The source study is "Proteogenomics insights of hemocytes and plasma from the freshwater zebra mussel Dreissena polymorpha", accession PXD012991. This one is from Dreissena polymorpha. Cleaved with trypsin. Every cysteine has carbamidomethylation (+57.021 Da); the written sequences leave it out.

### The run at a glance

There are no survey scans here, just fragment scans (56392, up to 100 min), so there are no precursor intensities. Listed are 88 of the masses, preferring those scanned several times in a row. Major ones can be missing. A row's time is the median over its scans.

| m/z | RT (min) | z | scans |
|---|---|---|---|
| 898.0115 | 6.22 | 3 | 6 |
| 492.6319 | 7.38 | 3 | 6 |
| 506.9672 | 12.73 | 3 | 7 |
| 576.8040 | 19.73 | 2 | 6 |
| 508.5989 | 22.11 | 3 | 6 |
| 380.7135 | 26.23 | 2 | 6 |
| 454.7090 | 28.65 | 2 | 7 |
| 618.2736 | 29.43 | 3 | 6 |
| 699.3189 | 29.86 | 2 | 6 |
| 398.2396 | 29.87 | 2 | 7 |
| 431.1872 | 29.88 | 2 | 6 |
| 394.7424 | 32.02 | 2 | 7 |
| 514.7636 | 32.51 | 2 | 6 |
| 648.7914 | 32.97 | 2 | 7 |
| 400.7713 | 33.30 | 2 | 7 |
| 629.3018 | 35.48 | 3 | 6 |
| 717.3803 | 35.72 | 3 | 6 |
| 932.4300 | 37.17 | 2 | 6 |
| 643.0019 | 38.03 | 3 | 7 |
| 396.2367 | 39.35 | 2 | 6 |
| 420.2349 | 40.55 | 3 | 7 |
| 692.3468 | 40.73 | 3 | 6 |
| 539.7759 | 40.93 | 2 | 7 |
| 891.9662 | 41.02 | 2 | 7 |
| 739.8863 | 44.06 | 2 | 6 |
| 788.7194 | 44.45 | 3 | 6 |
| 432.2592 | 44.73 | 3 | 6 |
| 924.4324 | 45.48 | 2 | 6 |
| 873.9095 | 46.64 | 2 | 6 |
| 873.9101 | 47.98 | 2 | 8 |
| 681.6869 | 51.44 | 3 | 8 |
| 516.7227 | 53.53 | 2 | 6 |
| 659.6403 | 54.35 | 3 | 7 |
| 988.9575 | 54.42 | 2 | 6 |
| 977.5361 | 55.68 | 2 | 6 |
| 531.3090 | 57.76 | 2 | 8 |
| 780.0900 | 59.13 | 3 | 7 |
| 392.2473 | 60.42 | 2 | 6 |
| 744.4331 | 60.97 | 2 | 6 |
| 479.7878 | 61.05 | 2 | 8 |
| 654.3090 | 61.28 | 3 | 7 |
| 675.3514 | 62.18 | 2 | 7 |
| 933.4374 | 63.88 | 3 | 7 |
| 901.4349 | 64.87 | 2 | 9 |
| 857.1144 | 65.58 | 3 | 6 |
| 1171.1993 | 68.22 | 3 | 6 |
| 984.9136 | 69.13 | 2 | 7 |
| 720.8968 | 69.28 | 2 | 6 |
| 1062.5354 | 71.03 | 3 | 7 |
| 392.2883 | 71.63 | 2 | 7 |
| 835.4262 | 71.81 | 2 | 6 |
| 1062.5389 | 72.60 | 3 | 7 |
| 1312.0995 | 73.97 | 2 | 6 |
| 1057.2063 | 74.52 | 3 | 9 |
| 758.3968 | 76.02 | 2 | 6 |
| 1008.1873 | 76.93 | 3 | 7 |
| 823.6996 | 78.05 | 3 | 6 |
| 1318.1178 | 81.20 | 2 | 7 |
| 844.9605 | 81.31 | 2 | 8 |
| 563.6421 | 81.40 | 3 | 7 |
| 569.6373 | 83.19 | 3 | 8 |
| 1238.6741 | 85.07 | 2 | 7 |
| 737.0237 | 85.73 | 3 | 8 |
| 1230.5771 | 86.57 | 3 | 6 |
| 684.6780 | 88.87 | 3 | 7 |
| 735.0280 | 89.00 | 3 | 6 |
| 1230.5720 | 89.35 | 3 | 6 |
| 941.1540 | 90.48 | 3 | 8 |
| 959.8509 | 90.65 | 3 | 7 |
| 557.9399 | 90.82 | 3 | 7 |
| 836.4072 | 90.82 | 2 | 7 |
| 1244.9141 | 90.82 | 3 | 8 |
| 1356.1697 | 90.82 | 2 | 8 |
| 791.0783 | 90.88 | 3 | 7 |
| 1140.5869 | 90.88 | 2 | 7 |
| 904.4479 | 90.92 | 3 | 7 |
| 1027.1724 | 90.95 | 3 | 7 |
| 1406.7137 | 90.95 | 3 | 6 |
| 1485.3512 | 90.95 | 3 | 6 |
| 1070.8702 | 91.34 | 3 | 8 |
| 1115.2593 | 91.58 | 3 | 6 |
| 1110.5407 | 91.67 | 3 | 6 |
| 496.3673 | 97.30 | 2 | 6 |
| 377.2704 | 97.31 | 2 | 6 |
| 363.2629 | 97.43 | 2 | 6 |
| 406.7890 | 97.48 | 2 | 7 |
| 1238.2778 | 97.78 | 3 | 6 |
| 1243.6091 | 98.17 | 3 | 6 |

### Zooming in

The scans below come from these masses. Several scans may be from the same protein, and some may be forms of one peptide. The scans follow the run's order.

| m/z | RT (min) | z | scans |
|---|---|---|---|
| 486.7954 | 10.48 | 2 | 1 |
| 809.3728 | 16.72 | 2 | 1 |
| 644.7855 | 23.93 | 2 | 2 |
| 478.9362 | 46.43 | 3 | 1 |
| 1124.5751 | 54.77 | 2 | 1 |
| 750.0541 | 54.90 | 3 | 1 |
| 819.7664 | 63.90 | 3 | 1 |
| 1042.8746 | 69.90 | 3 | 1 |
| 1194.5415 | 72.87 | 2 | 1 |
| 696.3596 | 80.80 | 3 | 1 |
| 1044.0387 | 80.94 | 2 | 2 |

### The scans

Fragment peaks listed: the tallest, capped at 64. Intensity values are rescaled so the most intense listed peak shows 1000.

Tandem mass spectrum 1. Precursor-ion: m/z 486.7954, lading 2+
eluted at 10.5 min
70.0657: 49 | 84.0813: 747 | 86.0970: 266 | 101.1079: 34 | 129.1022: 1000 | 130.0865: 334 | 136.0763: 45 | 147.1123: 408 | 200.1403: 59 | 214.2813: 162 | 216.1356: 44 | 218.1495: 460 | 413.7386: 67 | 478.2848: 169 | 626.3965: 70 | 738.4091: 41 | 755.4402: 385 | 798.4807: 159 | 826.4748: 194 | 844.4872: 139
Sequences that fit:
#1 KAK[Carbamyl]EALAAK (prob. 0.90)
From: ATP synthase subunit d, mitochondrial (DPMN_025155, A0A9D4LQS5)
Identified fragments: 147.1123 (y1) | 218.1495 (y2) | 844.4872 (y8) | 200.1403 (b2) | 755.4402 (b7) | 826.4748 (b8) | 413.7386 (b8(2+)) | 129.1022 (y1-H2O) | 130.0865 (y1-NH3) | 738.4091 (b7-NH3) | 101.1079 (a1) | 798.4807 (a8) | 478.2848 (precursor-NH3(2+)) | 84.0813 (imm(K-NH3)) | 86.0970 (imm(L/I))

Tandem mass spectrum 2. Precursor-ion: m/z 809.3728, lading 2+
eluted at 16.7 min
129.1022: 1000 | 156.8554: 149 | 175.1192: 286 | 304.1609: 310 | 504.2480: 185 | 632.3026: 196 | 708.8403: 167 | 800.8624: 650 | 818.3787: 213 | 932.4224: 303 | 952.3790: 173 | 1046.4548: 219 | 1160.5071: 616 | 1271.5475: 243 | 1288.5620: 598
Sequences that fit:
#1 NSKQNNNWQAEER (prob. 0.99)
From: Galectin (DPMN_130755, A0A9D4K1I6)
Identified fragments: 175.1192 (y1) | 304.1609 (y2) | 504.2480 (y4) | 632.3026 (y5) | 818.3787 (y6) | 932.4224 (y7) | 1046.4548 (y8) | 1160.5071 (y9) | 1288.5620 (y10) | 708.8403 (y11(2+)) | 1271.5475 (y10-NH3) | 800.8624 (precursor-NH3(2+))

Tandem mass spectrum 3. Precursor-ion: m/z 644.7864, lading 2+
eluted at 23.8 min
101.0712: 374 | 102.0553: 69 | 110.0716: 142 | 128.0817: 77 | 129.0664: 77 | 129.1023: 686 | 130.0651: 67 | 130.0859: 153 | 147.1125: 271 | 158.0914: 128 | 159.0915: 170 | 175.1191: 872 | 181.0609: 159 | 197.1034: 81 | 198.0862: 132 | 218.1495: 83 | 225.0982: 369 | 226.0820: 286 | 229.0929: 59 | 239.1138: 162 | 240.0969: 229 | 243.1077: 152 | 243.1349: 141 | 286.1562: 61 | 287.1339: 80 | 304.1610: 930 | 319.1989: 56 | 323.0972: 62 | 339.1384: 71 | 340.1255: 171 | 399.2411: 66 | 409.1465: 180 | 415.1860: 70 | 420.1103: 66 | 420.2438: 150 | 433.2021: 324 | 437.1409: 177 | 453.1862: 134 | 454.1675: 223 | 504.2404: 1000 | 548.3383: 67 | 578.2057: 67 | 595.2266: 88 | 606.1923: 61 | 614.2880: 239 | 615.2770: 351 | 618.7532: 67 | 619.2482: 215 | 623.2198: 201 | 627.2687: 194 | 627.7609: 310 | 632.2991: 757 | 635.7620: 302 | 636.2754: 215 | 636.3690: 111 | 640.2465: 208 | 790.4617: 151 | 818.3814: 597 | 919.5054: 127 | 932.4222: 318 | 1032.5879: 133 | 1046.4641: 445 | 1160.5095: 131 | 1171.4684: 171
Compared with scan 2, the neutral mass is about 329.17 Da lighter. Recurring here: scan 2's y1, y2, y4, y5, y6, y7, y8 and y9.
Sequences that fit:
#1 QNNNWQAEER (prob. 0.99)
From: Galectin (DPMN_130755, A0A9D4K1I6)
Identified fragments: 175.1191 (y1) | 304.1610 (y2) | 433.2021 (y3) | 504.2404 (y4) | 632.2991 (y5) | 818.3814 (y6) | 932.4222 (y7) | 1046.4641 (y8) | 1160.5095 (y9) | 243.1077 (b2) | 158.0914 (y1-NH3) | 287.1339 (y2-NH3) | 614.2880 (y5-H2O) | 615.2770 (y5-NH3) | 225.0982 (b2-H2O) | 226.0820 (b2-NH3) | 339.1384 (b3-H2O) | 340.1255 (b3-NH3) | 453.1862 (b4-H2O) | 454.1675 (b4-NH3) | 640.2465 (b5-NH3) | 101.0712 (a1) | 636.2754 (precursor-NH3(2+)) | 229.0929 (internal NN) | 102.0553 (imm(E)) | 159.0915 (imm(W))
Further peaks fit a co-eluting peptide: QQIEELKTTAK/2 at m/z 644.86, with 147.1125 (y1) | 218.1495 (y2) | 319.1989 (y3) | 420.2438 (y4) | 548.3383 (y5) | 790.4617 (y7) | 919.5054 (y8) | 1032.5879 (y9)

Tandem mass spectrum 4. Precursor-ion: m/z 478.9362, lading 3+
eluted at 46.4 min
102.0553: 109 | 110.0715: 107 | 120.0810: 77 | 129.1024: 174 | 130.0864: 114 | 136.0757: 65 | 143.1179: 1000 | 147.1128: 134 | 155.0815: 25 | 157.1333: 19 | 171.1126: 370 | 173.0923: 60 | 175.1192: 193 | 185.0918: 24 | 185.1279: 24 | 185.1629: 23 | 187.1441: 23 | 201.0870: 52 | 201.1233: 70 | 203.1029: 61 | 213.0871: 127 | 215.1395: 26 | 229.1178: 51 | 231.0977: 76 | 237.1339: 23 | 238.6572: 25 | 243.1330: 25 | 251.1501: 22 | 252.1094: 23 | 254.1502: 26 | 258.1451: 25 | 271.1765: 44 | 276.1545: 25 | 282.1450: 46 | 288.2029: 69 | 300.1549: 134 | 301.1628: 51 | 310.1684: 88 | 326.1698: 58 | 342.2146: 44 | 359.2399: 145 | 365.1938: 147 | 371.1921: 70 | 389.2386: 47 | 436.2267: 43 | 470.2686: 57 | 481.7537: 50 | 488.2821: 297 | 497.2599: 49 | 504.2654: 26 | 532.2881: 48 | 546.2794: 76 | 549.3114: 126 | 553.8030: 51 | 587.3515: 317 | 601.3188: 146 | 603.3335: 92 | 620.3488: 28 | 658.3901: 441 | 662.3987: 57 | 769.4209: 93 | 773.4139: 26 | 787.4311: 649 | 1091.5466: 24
Sequences that fit:
#1 INHIAIATPDIEK (prob. 0.99)
From: Methylmalonyl-CoA epimerase, mitochondrial (DPMN_103368, A0A9D4H9N2)
Identified fragments: 147.1128 (y1) | 276.1545 (y2) | 389.2386 (y3) | 504.2654 (y4) | 601.3188 (y5) | 301.1628 (y5(2+)) | 365.1938 (b3) | 549.3114 (b5) | 662.3987 (b6) | 129.1024 (y1-H2O) | 130.0864 (y1-NH3) | 258.1451 (y2-H2O) | 532.2881 (b5-NH3) | 102.0553 (imm(E)) | 110.0715 (imm(H))

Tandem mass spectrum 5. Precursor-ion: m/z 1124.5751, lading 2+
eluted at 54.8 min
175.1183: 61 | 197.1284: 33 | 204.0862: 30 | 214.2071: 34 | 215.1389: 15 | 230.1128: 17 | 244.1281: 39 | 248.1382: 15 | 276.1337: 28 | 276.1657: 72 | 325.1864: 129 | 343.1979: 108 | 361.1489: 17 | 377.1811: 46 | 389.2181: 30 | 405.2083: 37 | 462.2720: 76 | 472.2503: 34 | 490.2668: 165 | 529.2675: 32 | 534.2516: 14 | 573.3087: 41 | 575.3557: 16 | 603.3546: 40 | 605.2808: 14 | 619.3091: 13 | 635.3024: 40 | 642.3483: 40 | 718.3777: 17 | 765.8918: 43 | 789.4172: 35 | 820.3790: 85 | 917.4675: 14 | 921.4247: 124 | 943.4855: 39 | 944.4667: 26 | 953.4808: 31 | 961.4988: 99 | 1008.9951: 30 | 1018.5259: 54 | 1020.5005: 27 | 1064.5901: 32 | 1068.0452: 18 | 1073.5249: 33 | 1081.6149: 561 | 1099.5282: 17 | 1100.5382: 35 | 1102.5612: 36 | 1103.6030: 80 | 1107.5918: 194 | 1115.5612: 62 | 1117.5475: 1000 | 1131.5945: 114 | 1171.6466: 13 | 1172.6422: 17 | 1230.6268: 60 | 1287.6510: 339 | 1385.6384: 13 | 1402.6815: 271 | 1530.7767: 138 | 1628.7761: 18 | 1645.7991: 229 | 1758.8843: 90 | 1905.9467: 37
Sequences that fit:
#1 LTQFIDKDGLPVTGQTEETR (prob. 0.99)
From: Calcium/calmodulin-dependent protein kinase II association-domain domain-containing protein (DPMN_037043, A0A9D4MBW7)
Identified fragments: 175.1183 (y1) | 276.1657 (y2) | 405.2083 (y3) | 534.2516 (y4) | 635.3024 (y5) | 820.3790 (y7) | 921.4247 (y8) | 1020.5005 (y9) | 1117.5475 (y10) | 1230.6268 (y11) | 1287.6510 (y12) | 1402.6815 (y13) | 1530.7767 (y14) | 765.8918 (y14(2+)) | 1645.7991 (y15) | 1758.8843 (y16) | 1905.9467 (y17) | 953.4808 (y17(2+)) | 1068.0452 (y19(2+)) | 215.1389 (b2) | 343.1979 (b3) | 490.2668 (b4) | 603.3546 (b5) | 718.3777 (b6) | 961.4988 (b8) | 1018.5259 (b9) | 1131.5945 (b10) | 1099.5282 (y10-H2O) | 1385.6384 (y13-NH3) | 1628.7761 (y15-NH3) | 1008.9951 (y18-NH3(2+)) | 197.1284 (b2-H2O) | 325.1864 (b3-H2O) | 472.2503 (b4-H2O) | 943.4855 (b8-H2O) | 944.4667 (b8-NH3) | 462.2720 (a4) | 575.3557 (a5) | 1103.6030 (a10) | 1115.5612 (precursor-H2O(2+)) | 230.1128 (internal TQ) | 244.1281 (internal DK) | 248.1382 (internal QF-CO) | 276.1337 (internal QF) | 377.1811 (internal TQF) | 389.2181 (internal QFI)

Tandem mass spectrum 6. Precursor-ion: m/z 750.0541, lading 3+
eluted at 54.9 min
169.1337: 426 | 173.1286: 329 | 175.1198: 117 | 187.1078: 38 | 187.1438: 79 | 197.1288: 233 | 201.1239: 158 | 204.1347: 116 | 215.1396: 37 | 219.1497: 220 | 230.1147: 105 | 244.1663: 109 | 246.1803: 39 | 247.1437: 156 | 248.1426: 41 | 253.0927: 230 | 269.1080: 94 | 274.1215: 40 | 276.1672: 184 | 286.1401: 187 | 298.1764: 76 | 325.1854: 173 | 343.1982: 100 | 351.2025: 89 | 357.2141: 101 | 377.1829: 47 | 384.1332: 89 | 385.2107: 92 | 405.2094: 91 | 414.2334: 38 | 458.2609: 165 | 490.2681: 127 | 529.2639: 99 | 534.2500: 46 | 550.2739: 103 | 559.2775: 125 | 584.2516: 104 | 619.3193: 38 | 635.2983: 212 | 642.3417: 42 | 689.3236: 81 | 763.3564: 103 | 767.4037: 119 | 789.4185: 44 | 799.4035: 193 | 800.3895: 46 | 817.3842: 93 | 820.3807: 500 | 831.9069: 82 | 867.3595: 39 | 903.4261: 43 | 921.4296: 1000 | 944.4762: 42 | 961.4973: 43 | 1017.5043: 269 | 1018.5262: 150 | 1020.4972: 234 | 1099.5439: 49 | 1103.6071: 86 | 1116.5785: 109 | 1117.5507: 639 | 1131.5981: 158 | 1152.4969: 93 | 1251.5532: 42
The same neutral mass as scan 5, at another charge and at about the same time. Recurring here: that scan's y2, y3, y4, y5, y7, y8, y9 and y10.
Sequences that fit:
#1 LTQFIDKDGLPVTGQTEETR (prob. 0.99)
From: Calcium/calmodulin-dependent protein kinase II association-domain domain-containing protein (DPMN_037043, A0A9D4MBW7)
Identified fragments: 175.1198 (y1) | 276.1672 (y2) | 405.2094 (y3) | 534.2500 (y4) | 635.2983 (y5) | 763.3564 (y6) | 820.3807 (y7) | 921.4296 (y8) | 1020.4972 (y9) | 1117.5507 (y10) | 559.2775 (y10(2+)) | 1017.5043 (y18(2+)) | 215.1396 (b2) | 343.1982 (b3) | 490.2681 (b4) | 961.4973 (b8) | 1018.5262 (b9) | 1131.5981 (b10) | 903.4261 (y8-H2O) | 1099.5439 (y10-H2O) | 550.2739 (y10-H2O(2+)) | 197.1288 (b2-H2O) | 325.1854 (b3-H2O) | 944.4762 (b8-NH3) | 187.1438 (a2) | 1103.6071 (a10) | 173.1286 (internal VT-CO) | 201.1239 (internal VT) | 230.1147 (internal TQ) | 286.1401 (internal DGL) | 298.1764 (internal PVT) | 357.2141 (internal IDK) | 377.1829 (internal TQF) | 414.2334 (internal KDGL)

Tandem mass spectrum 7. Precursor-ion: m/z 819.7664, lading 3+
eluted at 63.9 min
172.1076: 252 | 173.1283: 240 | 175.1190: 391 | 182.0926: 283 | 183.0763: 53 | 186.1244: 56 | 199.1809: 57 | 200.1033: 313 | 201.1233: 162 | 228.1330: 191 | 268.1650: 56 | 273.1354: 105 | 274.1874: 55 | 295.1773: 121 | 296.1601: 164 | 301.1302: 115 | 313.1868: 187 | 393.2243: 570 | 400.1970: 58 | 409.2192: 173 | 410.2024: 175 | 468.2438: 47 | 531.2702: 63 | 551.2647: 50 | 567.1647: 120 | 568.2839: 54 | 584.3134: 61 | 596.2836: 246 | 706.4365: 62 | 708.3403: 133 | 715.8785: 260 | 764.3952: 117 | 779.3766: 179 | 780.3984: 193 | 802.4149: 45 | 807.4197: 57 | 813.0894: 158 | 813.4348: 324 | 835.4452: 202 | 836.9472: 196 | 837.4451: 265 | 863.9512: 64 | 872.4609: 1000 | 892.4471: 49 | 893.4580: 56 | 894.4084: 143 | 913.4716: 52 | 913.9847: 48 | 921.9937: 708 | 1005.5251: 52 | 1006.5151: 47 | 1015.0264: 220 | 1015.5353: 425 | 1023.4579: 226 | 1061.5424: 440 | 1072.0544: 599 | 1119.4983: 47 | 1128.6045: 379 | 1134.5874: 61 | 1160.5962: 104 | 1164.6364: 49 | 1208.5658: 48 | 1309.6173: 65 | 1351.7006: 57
Sequences that fit:
#1 QAINWVALENRVPEAQKDAFR with an M+2 precursor (prob. 0.99)
From: ATP synthase subunit d, mitochondrial (DPMN_025155, A0A9D4LQS5)
Identified fragments: 175.1190 (y1) | 393.2243 (y3) | 764.3952 (y6) | 835.4452 (y7) | 1061.5424 (y9) | 531.2702 (y9(2+)) | 1160.5962 (y10) | 715.8785 (y12(2+)) | 780.3984 (y13(2+)) | 836.9472 (y14(2+)) | 872.4609 (y15(2+)) | 921.9937 (y16(2+)) | 1015.0264 (y17(2+)) | 1072.0544 (y18(2+)) | 1128.6045 (y19(2+)) | 200.1033 (b2) | 313.1868 (b3) | 863.9512 (y15-NH3(2+)) | 913.4716 (y16-NH3(2+)) | 1006.5151 (y17-NH3(2+)) | 182.0926 (b2-H2O) | 183.0763 (b2-NH3) | 295.1773 (b3-H2O) | 296.1601 (b3-NH3) | 409.2192 (b4-H2O) | 410.2024 (b4-NH3) | 596.2836 (b5-NH3) | 802.4149 (b14-NH3(2+)) | 837.4451 (b15-H2O(2+)) | 172.1076 (a2) | 813.0894 (precursor-H2O(3+)) | 228.1330 (internal IN) | 273.1354 (internal NW-CO) | 301.1302 (internal NW) | 400.1970 (internal NWV) | 1015.5353 (y17(2+)+i)

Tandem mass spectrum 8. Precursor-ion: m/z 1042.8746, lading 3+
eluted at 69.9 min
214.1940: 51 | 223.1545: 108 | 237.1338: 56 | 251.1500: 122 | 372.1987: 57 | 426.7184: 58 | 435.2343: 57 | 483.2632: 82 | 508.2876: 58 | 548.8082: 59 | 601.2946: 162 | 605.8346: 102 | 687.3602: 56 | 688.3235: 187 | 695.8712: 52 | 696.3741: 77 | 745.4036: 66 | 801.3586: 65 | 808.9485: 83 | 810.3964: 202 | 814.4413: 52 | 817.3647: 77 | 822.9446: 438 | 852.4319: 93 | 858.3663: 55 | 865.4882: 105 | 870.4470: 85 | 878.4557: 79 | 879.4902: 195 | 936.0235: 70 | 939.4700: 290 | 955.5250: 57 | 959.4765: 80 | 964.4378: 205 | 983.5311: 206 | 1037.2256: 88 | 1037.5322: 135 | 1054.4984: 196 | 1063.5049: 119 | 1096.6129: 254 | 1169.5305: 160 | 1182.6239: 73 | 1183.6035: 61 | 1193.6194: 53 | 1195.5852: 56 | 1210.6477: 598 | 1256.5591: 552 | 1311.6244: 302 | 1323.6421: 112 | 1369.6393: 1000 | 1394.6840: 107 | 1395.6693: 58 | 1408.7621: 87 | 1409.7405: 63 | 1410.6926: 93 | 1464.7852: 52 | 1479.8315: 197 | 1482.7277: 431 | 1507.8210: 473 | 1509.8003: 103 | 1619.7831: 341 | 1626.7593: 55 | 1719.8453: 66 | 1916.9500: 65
Sequences that fit:
#1 NTRPVNTSILNPTVHILSDDSACIAYVR (prob. 0.99)
From: Calcium/calmodulin-dependent protein kinase II association-domain domain-containing protein (DPMN_037043, A0A9D4MBW7)
Identified fragments: 508.2876 (y4) | 852.4319 (y7) | 426.7184 (y7(2+)) | 939.4700 (y8) | 1054.4984 (y9) | 1169.5305 (y10) | 1256.5591 (y11) | 1369.6393 (y12) | 1482.7277 (y13) | 1619.7831 (y14) | 810.3964 (y14(2+)) | 1916.9500 (y17) | 372.1987 (b3) | 870.4470 (b8) | 983.5311 (b9) | 1096.6129 (b10) | 548.8082 (b10(2+)) | 1210.6477 (b11) | 605.8346 (b11(2+)) | 1408.7621 (b13) | 1507.8210 (b14) | 822.9446 (b15(2+)) | 879.4902 (b16(2+)) | 936.0235 (b17(2+)) | 483.2632 (b9-H2O(2+)) | 1193.6194 (b11-NH3) | 695.8712 (b13-H2O(2+)) | 696.3741 (b13-NH3(2+)) | 745.4036 (b14-H2O(2+)) | 955.5250 (a9) | 1479.8315 (a14) | 223.1545 (internal HI-CO) | 237.1338 (internal VH) | 251.1500 (internal HI) | 435.2343 (internal PTVH)

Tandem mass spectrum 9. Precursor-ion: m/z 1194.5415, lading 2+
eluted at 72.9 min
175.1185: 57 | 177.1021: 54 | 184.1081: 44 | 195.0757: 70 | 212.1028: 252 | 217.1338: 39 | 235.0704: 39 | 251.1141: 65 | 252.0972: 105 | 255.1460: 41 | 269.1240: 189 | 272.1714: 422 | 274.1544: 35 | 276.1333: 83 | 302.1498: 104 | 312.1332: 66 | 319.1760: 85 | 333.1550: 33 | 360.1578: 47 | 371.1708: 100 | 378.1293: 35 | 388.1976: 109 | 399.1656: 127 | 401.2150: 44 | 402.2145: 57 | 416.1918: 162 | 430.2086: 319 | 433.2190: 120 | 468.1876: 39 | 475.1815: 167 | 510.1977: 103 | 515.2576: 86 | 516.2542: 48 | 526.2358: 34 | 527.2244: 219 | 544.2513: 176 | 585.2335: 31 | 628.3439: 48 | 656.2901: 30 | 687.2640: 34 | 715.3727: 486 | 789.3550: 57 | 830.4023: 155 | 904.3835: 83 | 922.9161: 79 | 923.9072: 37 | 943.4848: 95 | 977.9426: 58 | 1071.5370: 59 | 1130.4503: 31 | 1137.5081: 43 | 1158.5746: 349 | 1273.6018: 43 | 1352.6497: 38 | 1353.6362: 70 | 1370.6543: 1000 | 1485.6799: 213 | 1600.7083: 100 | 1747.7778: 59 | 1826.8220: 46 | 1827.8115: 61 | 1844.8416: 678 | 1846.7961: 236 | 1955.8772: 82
Sequences that fit:
#1 NPGFQPFDDPDSQIDSLNEPR (prob. 0.99)
From: ATP synthase subunit d, mitochondrial (DPMN_025155, A0A9D4LQS5)
Identified fragments: 175.1185 (y1) | 272.1714 (y2) | 401.2150 (y3) | 515.2576 (y4) | 628.3439 (y5) | 715.3727 (y6) | 830.4023 (y7) | 943.4848 (y8) | 1071.5370 (y9) | 1158.5746 (y10) | 1273.6018 (y11) | 1370.6543 (y12) | 1485.6799 (y13) | 1600.7083 (y14) | 1747.7778 (y15) | 1844.8416 (y16) | 922.9161 (y16(2+)) | 212.1028 (b2) | 269.1240 (b3) | 416.1918 (b4) | 544.2513 (b5) | 255.1460 (y2-NH3) | 1352.6497 (y12-H2O) | 1353.6362 (y12-NH3) | 1826.8220 (y16-H2O) | 1827.8115 (y16-NH3) | 1955.8772 (y17-NH3) | 977.9426 (y17-H2O(2+)) | 195.0757 (b2-NH3) | 251.1141 (b3-H2O) | 252.0972 (b3-NH3) | 399.1656 (b4-NH3) | 526.2358 (b5-H2O) | 527.2244 (b5-NH3) | 184.1081 (a2) | 388.1976 (a4) | 516.2542 (a5) | 276.1333 (internal FQ) | 302.1498 (internal PGF) | 333.1550 (internal GFQ) | 360.1578 (internal PFD) | 378.1293 (internal FDD) | 430.2086 (internal PGFQ) | 475.1815 (internal PFDD) | 656.2901 (internal PDSQID) | 687.2640 (internal PFDDPD)

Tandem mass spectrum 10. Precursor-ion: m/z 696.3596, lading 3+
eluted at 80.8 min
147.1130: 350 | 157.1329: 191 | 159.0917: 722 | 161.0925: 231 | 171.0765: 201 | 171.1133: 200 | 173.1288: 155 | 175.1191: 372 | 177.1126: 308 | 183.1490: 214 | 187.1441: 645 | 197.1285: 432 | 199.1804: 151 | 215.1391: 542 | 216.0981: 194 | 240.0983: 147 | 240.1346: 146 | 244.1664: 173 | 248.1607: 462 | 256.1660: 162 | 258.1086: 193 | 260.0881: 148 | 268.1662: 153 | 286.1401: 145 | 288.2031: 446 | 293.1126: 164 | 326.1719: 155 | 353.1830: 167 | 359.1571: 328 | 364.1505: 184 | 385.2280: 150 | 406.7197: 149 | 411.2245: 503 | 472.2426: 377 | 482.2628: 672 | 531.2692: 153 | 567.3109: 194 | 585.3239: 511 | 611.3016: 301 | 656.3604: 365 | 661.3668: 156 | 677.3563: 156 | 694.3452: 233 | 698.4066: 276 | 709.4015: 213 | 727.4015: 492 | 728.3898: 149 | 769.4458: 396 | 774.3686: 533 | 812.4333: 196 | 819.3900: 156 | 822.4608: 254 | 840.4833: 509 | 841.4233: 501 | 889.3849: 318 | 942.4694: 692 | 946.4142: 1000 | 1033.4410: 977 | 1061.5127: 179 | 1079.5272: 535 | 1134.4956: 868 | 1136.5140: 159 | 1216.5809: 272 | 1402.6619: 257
Sequences that fit:
#1 LTEQLIAAITSGDYEAYTK (prob. 0.99)
From: Calcium/calmodulin-dependent protein kinase II association-domain domain-containing protein (DPMN_037043, A0A9D4MBW7)
Identified fragments: 147.1130 (y1) | 248.1607 (y2) | 411.2245 (y3) | 482.2628 (y4) | 611.3016 (y5) | 774.3686 (y6) | 946.4142 (y8) | 1033.4410 (y9) | 1134.4956 (y10) | 215.1391 (b2) | 472.2426 (b4) | 585.3239 (b5) | 698.4066 (b6) | 769.4458 (b7) | 840.4833 (b8) | 197.1285 (b2-H2O) | 326.1719 (b3-H2O) | 567.3109 (b5-H2O) | 187.1441 (a2) | 240.0983 (internal EQ-H2O) | 256.1660 (internal IAA) | 258.1086 (internal EQ) | 260.0881 (internal SGD) | 293.1126 (internal YE) | 359.1571 (internal TEQ) | 364.1505 (internal YEA)

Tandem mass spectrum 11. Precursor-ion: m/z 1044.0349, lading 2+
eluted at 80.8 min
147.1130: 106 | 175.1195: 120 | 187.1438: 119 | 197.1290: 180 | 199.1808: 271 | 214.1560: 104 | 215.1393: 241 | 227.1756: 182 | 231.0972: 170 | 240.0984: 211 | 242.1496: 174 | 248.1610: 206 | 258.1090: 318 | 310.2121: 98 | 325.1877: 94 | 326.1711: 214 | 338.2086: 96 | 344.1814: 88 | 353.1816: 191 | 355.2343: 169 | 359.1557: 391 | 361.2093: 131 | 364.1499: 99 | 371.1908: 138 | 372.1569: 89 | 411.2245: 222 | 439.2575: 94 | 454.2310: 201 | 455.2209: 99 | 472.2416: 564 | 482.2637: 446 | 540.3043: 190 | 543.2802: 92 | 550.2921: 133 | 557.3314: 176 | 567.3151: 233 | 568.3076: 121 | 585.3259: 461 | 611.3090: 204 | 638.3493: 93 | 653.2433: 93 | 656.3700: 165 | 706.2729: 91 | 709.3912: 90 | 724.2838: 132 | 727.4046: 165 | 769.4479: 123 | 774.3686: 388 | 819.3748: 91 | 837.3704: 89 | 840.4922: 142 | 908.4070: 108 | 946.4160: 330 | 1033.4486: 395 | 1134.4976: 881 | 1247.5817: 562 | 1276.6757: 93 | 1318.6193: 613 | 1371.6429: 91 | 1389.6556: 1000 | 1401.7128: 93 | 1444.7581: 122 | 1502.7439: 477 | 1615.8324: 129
Same neutral mass as scan 10, at another charge and at about the same time. The peaks in common include that scan's y2, y3, y4, y5, y6, y8, y9 and y10.
Sequences that fit:
#1 LTEQLIAAITSGDYEAYTK (prob. 0.99)
From: Calcium/calmodulin-dependent protein kinase II association-domain domain-containing protein (DPMN_037043, A0A9D4MBW7)
Identified fragments: 147.1130 (y1) | 248.1610 (y2) | 411.2245 (y3) | 482.2637 (y4) | 611.3090 (y5) | 774.3686 (y6) | 946.4160 (y8) | 1033.4486 (y9) | 1134.4976 (y10) | 1247.5817 (y11) | 1318.6193 (y12) | 1389.6556 (y13) | 1502.7439 (y14) | 1615.8324 (y15) | 215.1393 (b2) | 344.1814 (b3) | 472.2416 (b4) | 585.3259 (b5) | 769.4479 (b7) | 840.4922 (b8) | 1371.6429 (y13-H2O) | 197.1290 (b2-H2O) | 326.1711 (b3-H2O) | 454.2310 (b4-H2O) | 567.3151 (b5-H2O) | 187.1438 (a2) | 557.3314 (a5) | 199.1808 (internal LI-CO) | 214.1560 (internal QL-CO) | 227.1756 (internal LI) | 231.0972 (internal TE) | 240.0984 (internal EQ-H2O) | 242.1496 (internal QL) | 258.1090 (internal EQ) | 353.1816 (internal EQL-H2O) | 355.2343 (internal QLI) | 359.1557 (internal TEQ) | 364.1499 (internal YEA) | 371.1908 (internal EQL)

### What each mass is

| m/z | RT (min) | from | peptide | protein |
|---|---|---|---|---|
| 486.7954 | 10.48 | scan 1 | KAK[Carbamyl]EALAAK | ATP synthase subunit d, mitochondrial (A0A9D4LQS5) |
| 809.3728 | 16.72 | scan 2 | NSKQNNNWQAEER | Galectin (A0A9D4K1I6) |
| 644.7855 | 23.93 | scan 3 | QNNNWQAEER | Galectin (A0A9D4K1I6) |
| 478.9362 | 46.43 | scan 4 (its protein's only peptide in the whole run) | INHIAIATPDIEK | Methylmalonyl-CoA epimerase, mitochondrial (A0A9D4H9N2) (rests on one peptide) |
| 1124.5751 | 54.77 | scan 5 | LTQFIDKDGLPVTGQTEETR | Calcium/calmodulin-dependent protein kinase II association-domain domain-containing protein (A0A9D4MBW7) |
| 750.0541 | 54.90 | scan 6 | LTQFIDKDGLPVTGQTEETR | Calcium/calmodulin-dependent protein kinase II association-domain domain-containing protein (A0A9D4MBW7) |
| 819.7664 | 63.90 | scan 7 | QAINWVALENRVPEAQKDAFR with an M+2 precursor | ATP synthase subunit d, mitochondrial (A0A9D4LQS5) |
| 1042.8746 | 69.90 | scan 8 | NTRPVNTSILNPTVHILSDDSACIAYVR | Calcium/calmodulin-dependent protein kinase II association-domain domain-containing protein (A0A9D4MBW7) |
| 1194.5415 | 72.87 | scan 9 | NPGFQPFDDPDSQIDSLNEPR | ATP synthase subunit d, mitochondrial (A0A9D4LQS5) |
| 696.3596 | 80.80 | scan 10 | LTEQLIAAITSGDYEAYTK | Calcium/calmodulin-dependent protein kinase II association-domain domain-containing protein (A0A9D4MBW7) |
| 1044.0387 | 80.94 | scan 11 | LTEQLIAAITSGDYEAYTK | Calcium/calmodulin-dependent protein kinase II association-domain domain-containing protein (A0A9D4MBW7) |

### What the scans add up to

- Scans 1, 7 and 9: 3 peptides of ATP synthase subunit d, mitochondrial (DPMN_025155, A0A9D4LQS5). These scans cover residues 9-29, 153-173 and 205-213 of its 224 residues.
- Scans 2 and 3: 2 peptides of Galectin (DPMN_130755, A0A9D4K1I6). These scans cover residues 21-33 of its 96 residues.
- Scans 5, 6, 8, 10 and 11: 3 peptides of Calcium/calmodulin-dependent protein kinase II association-domain domain-containing protein (DPMN_037043, A0A9D4MBW7). These scans cover residues 109-127 and 162-209 of its 234 residues.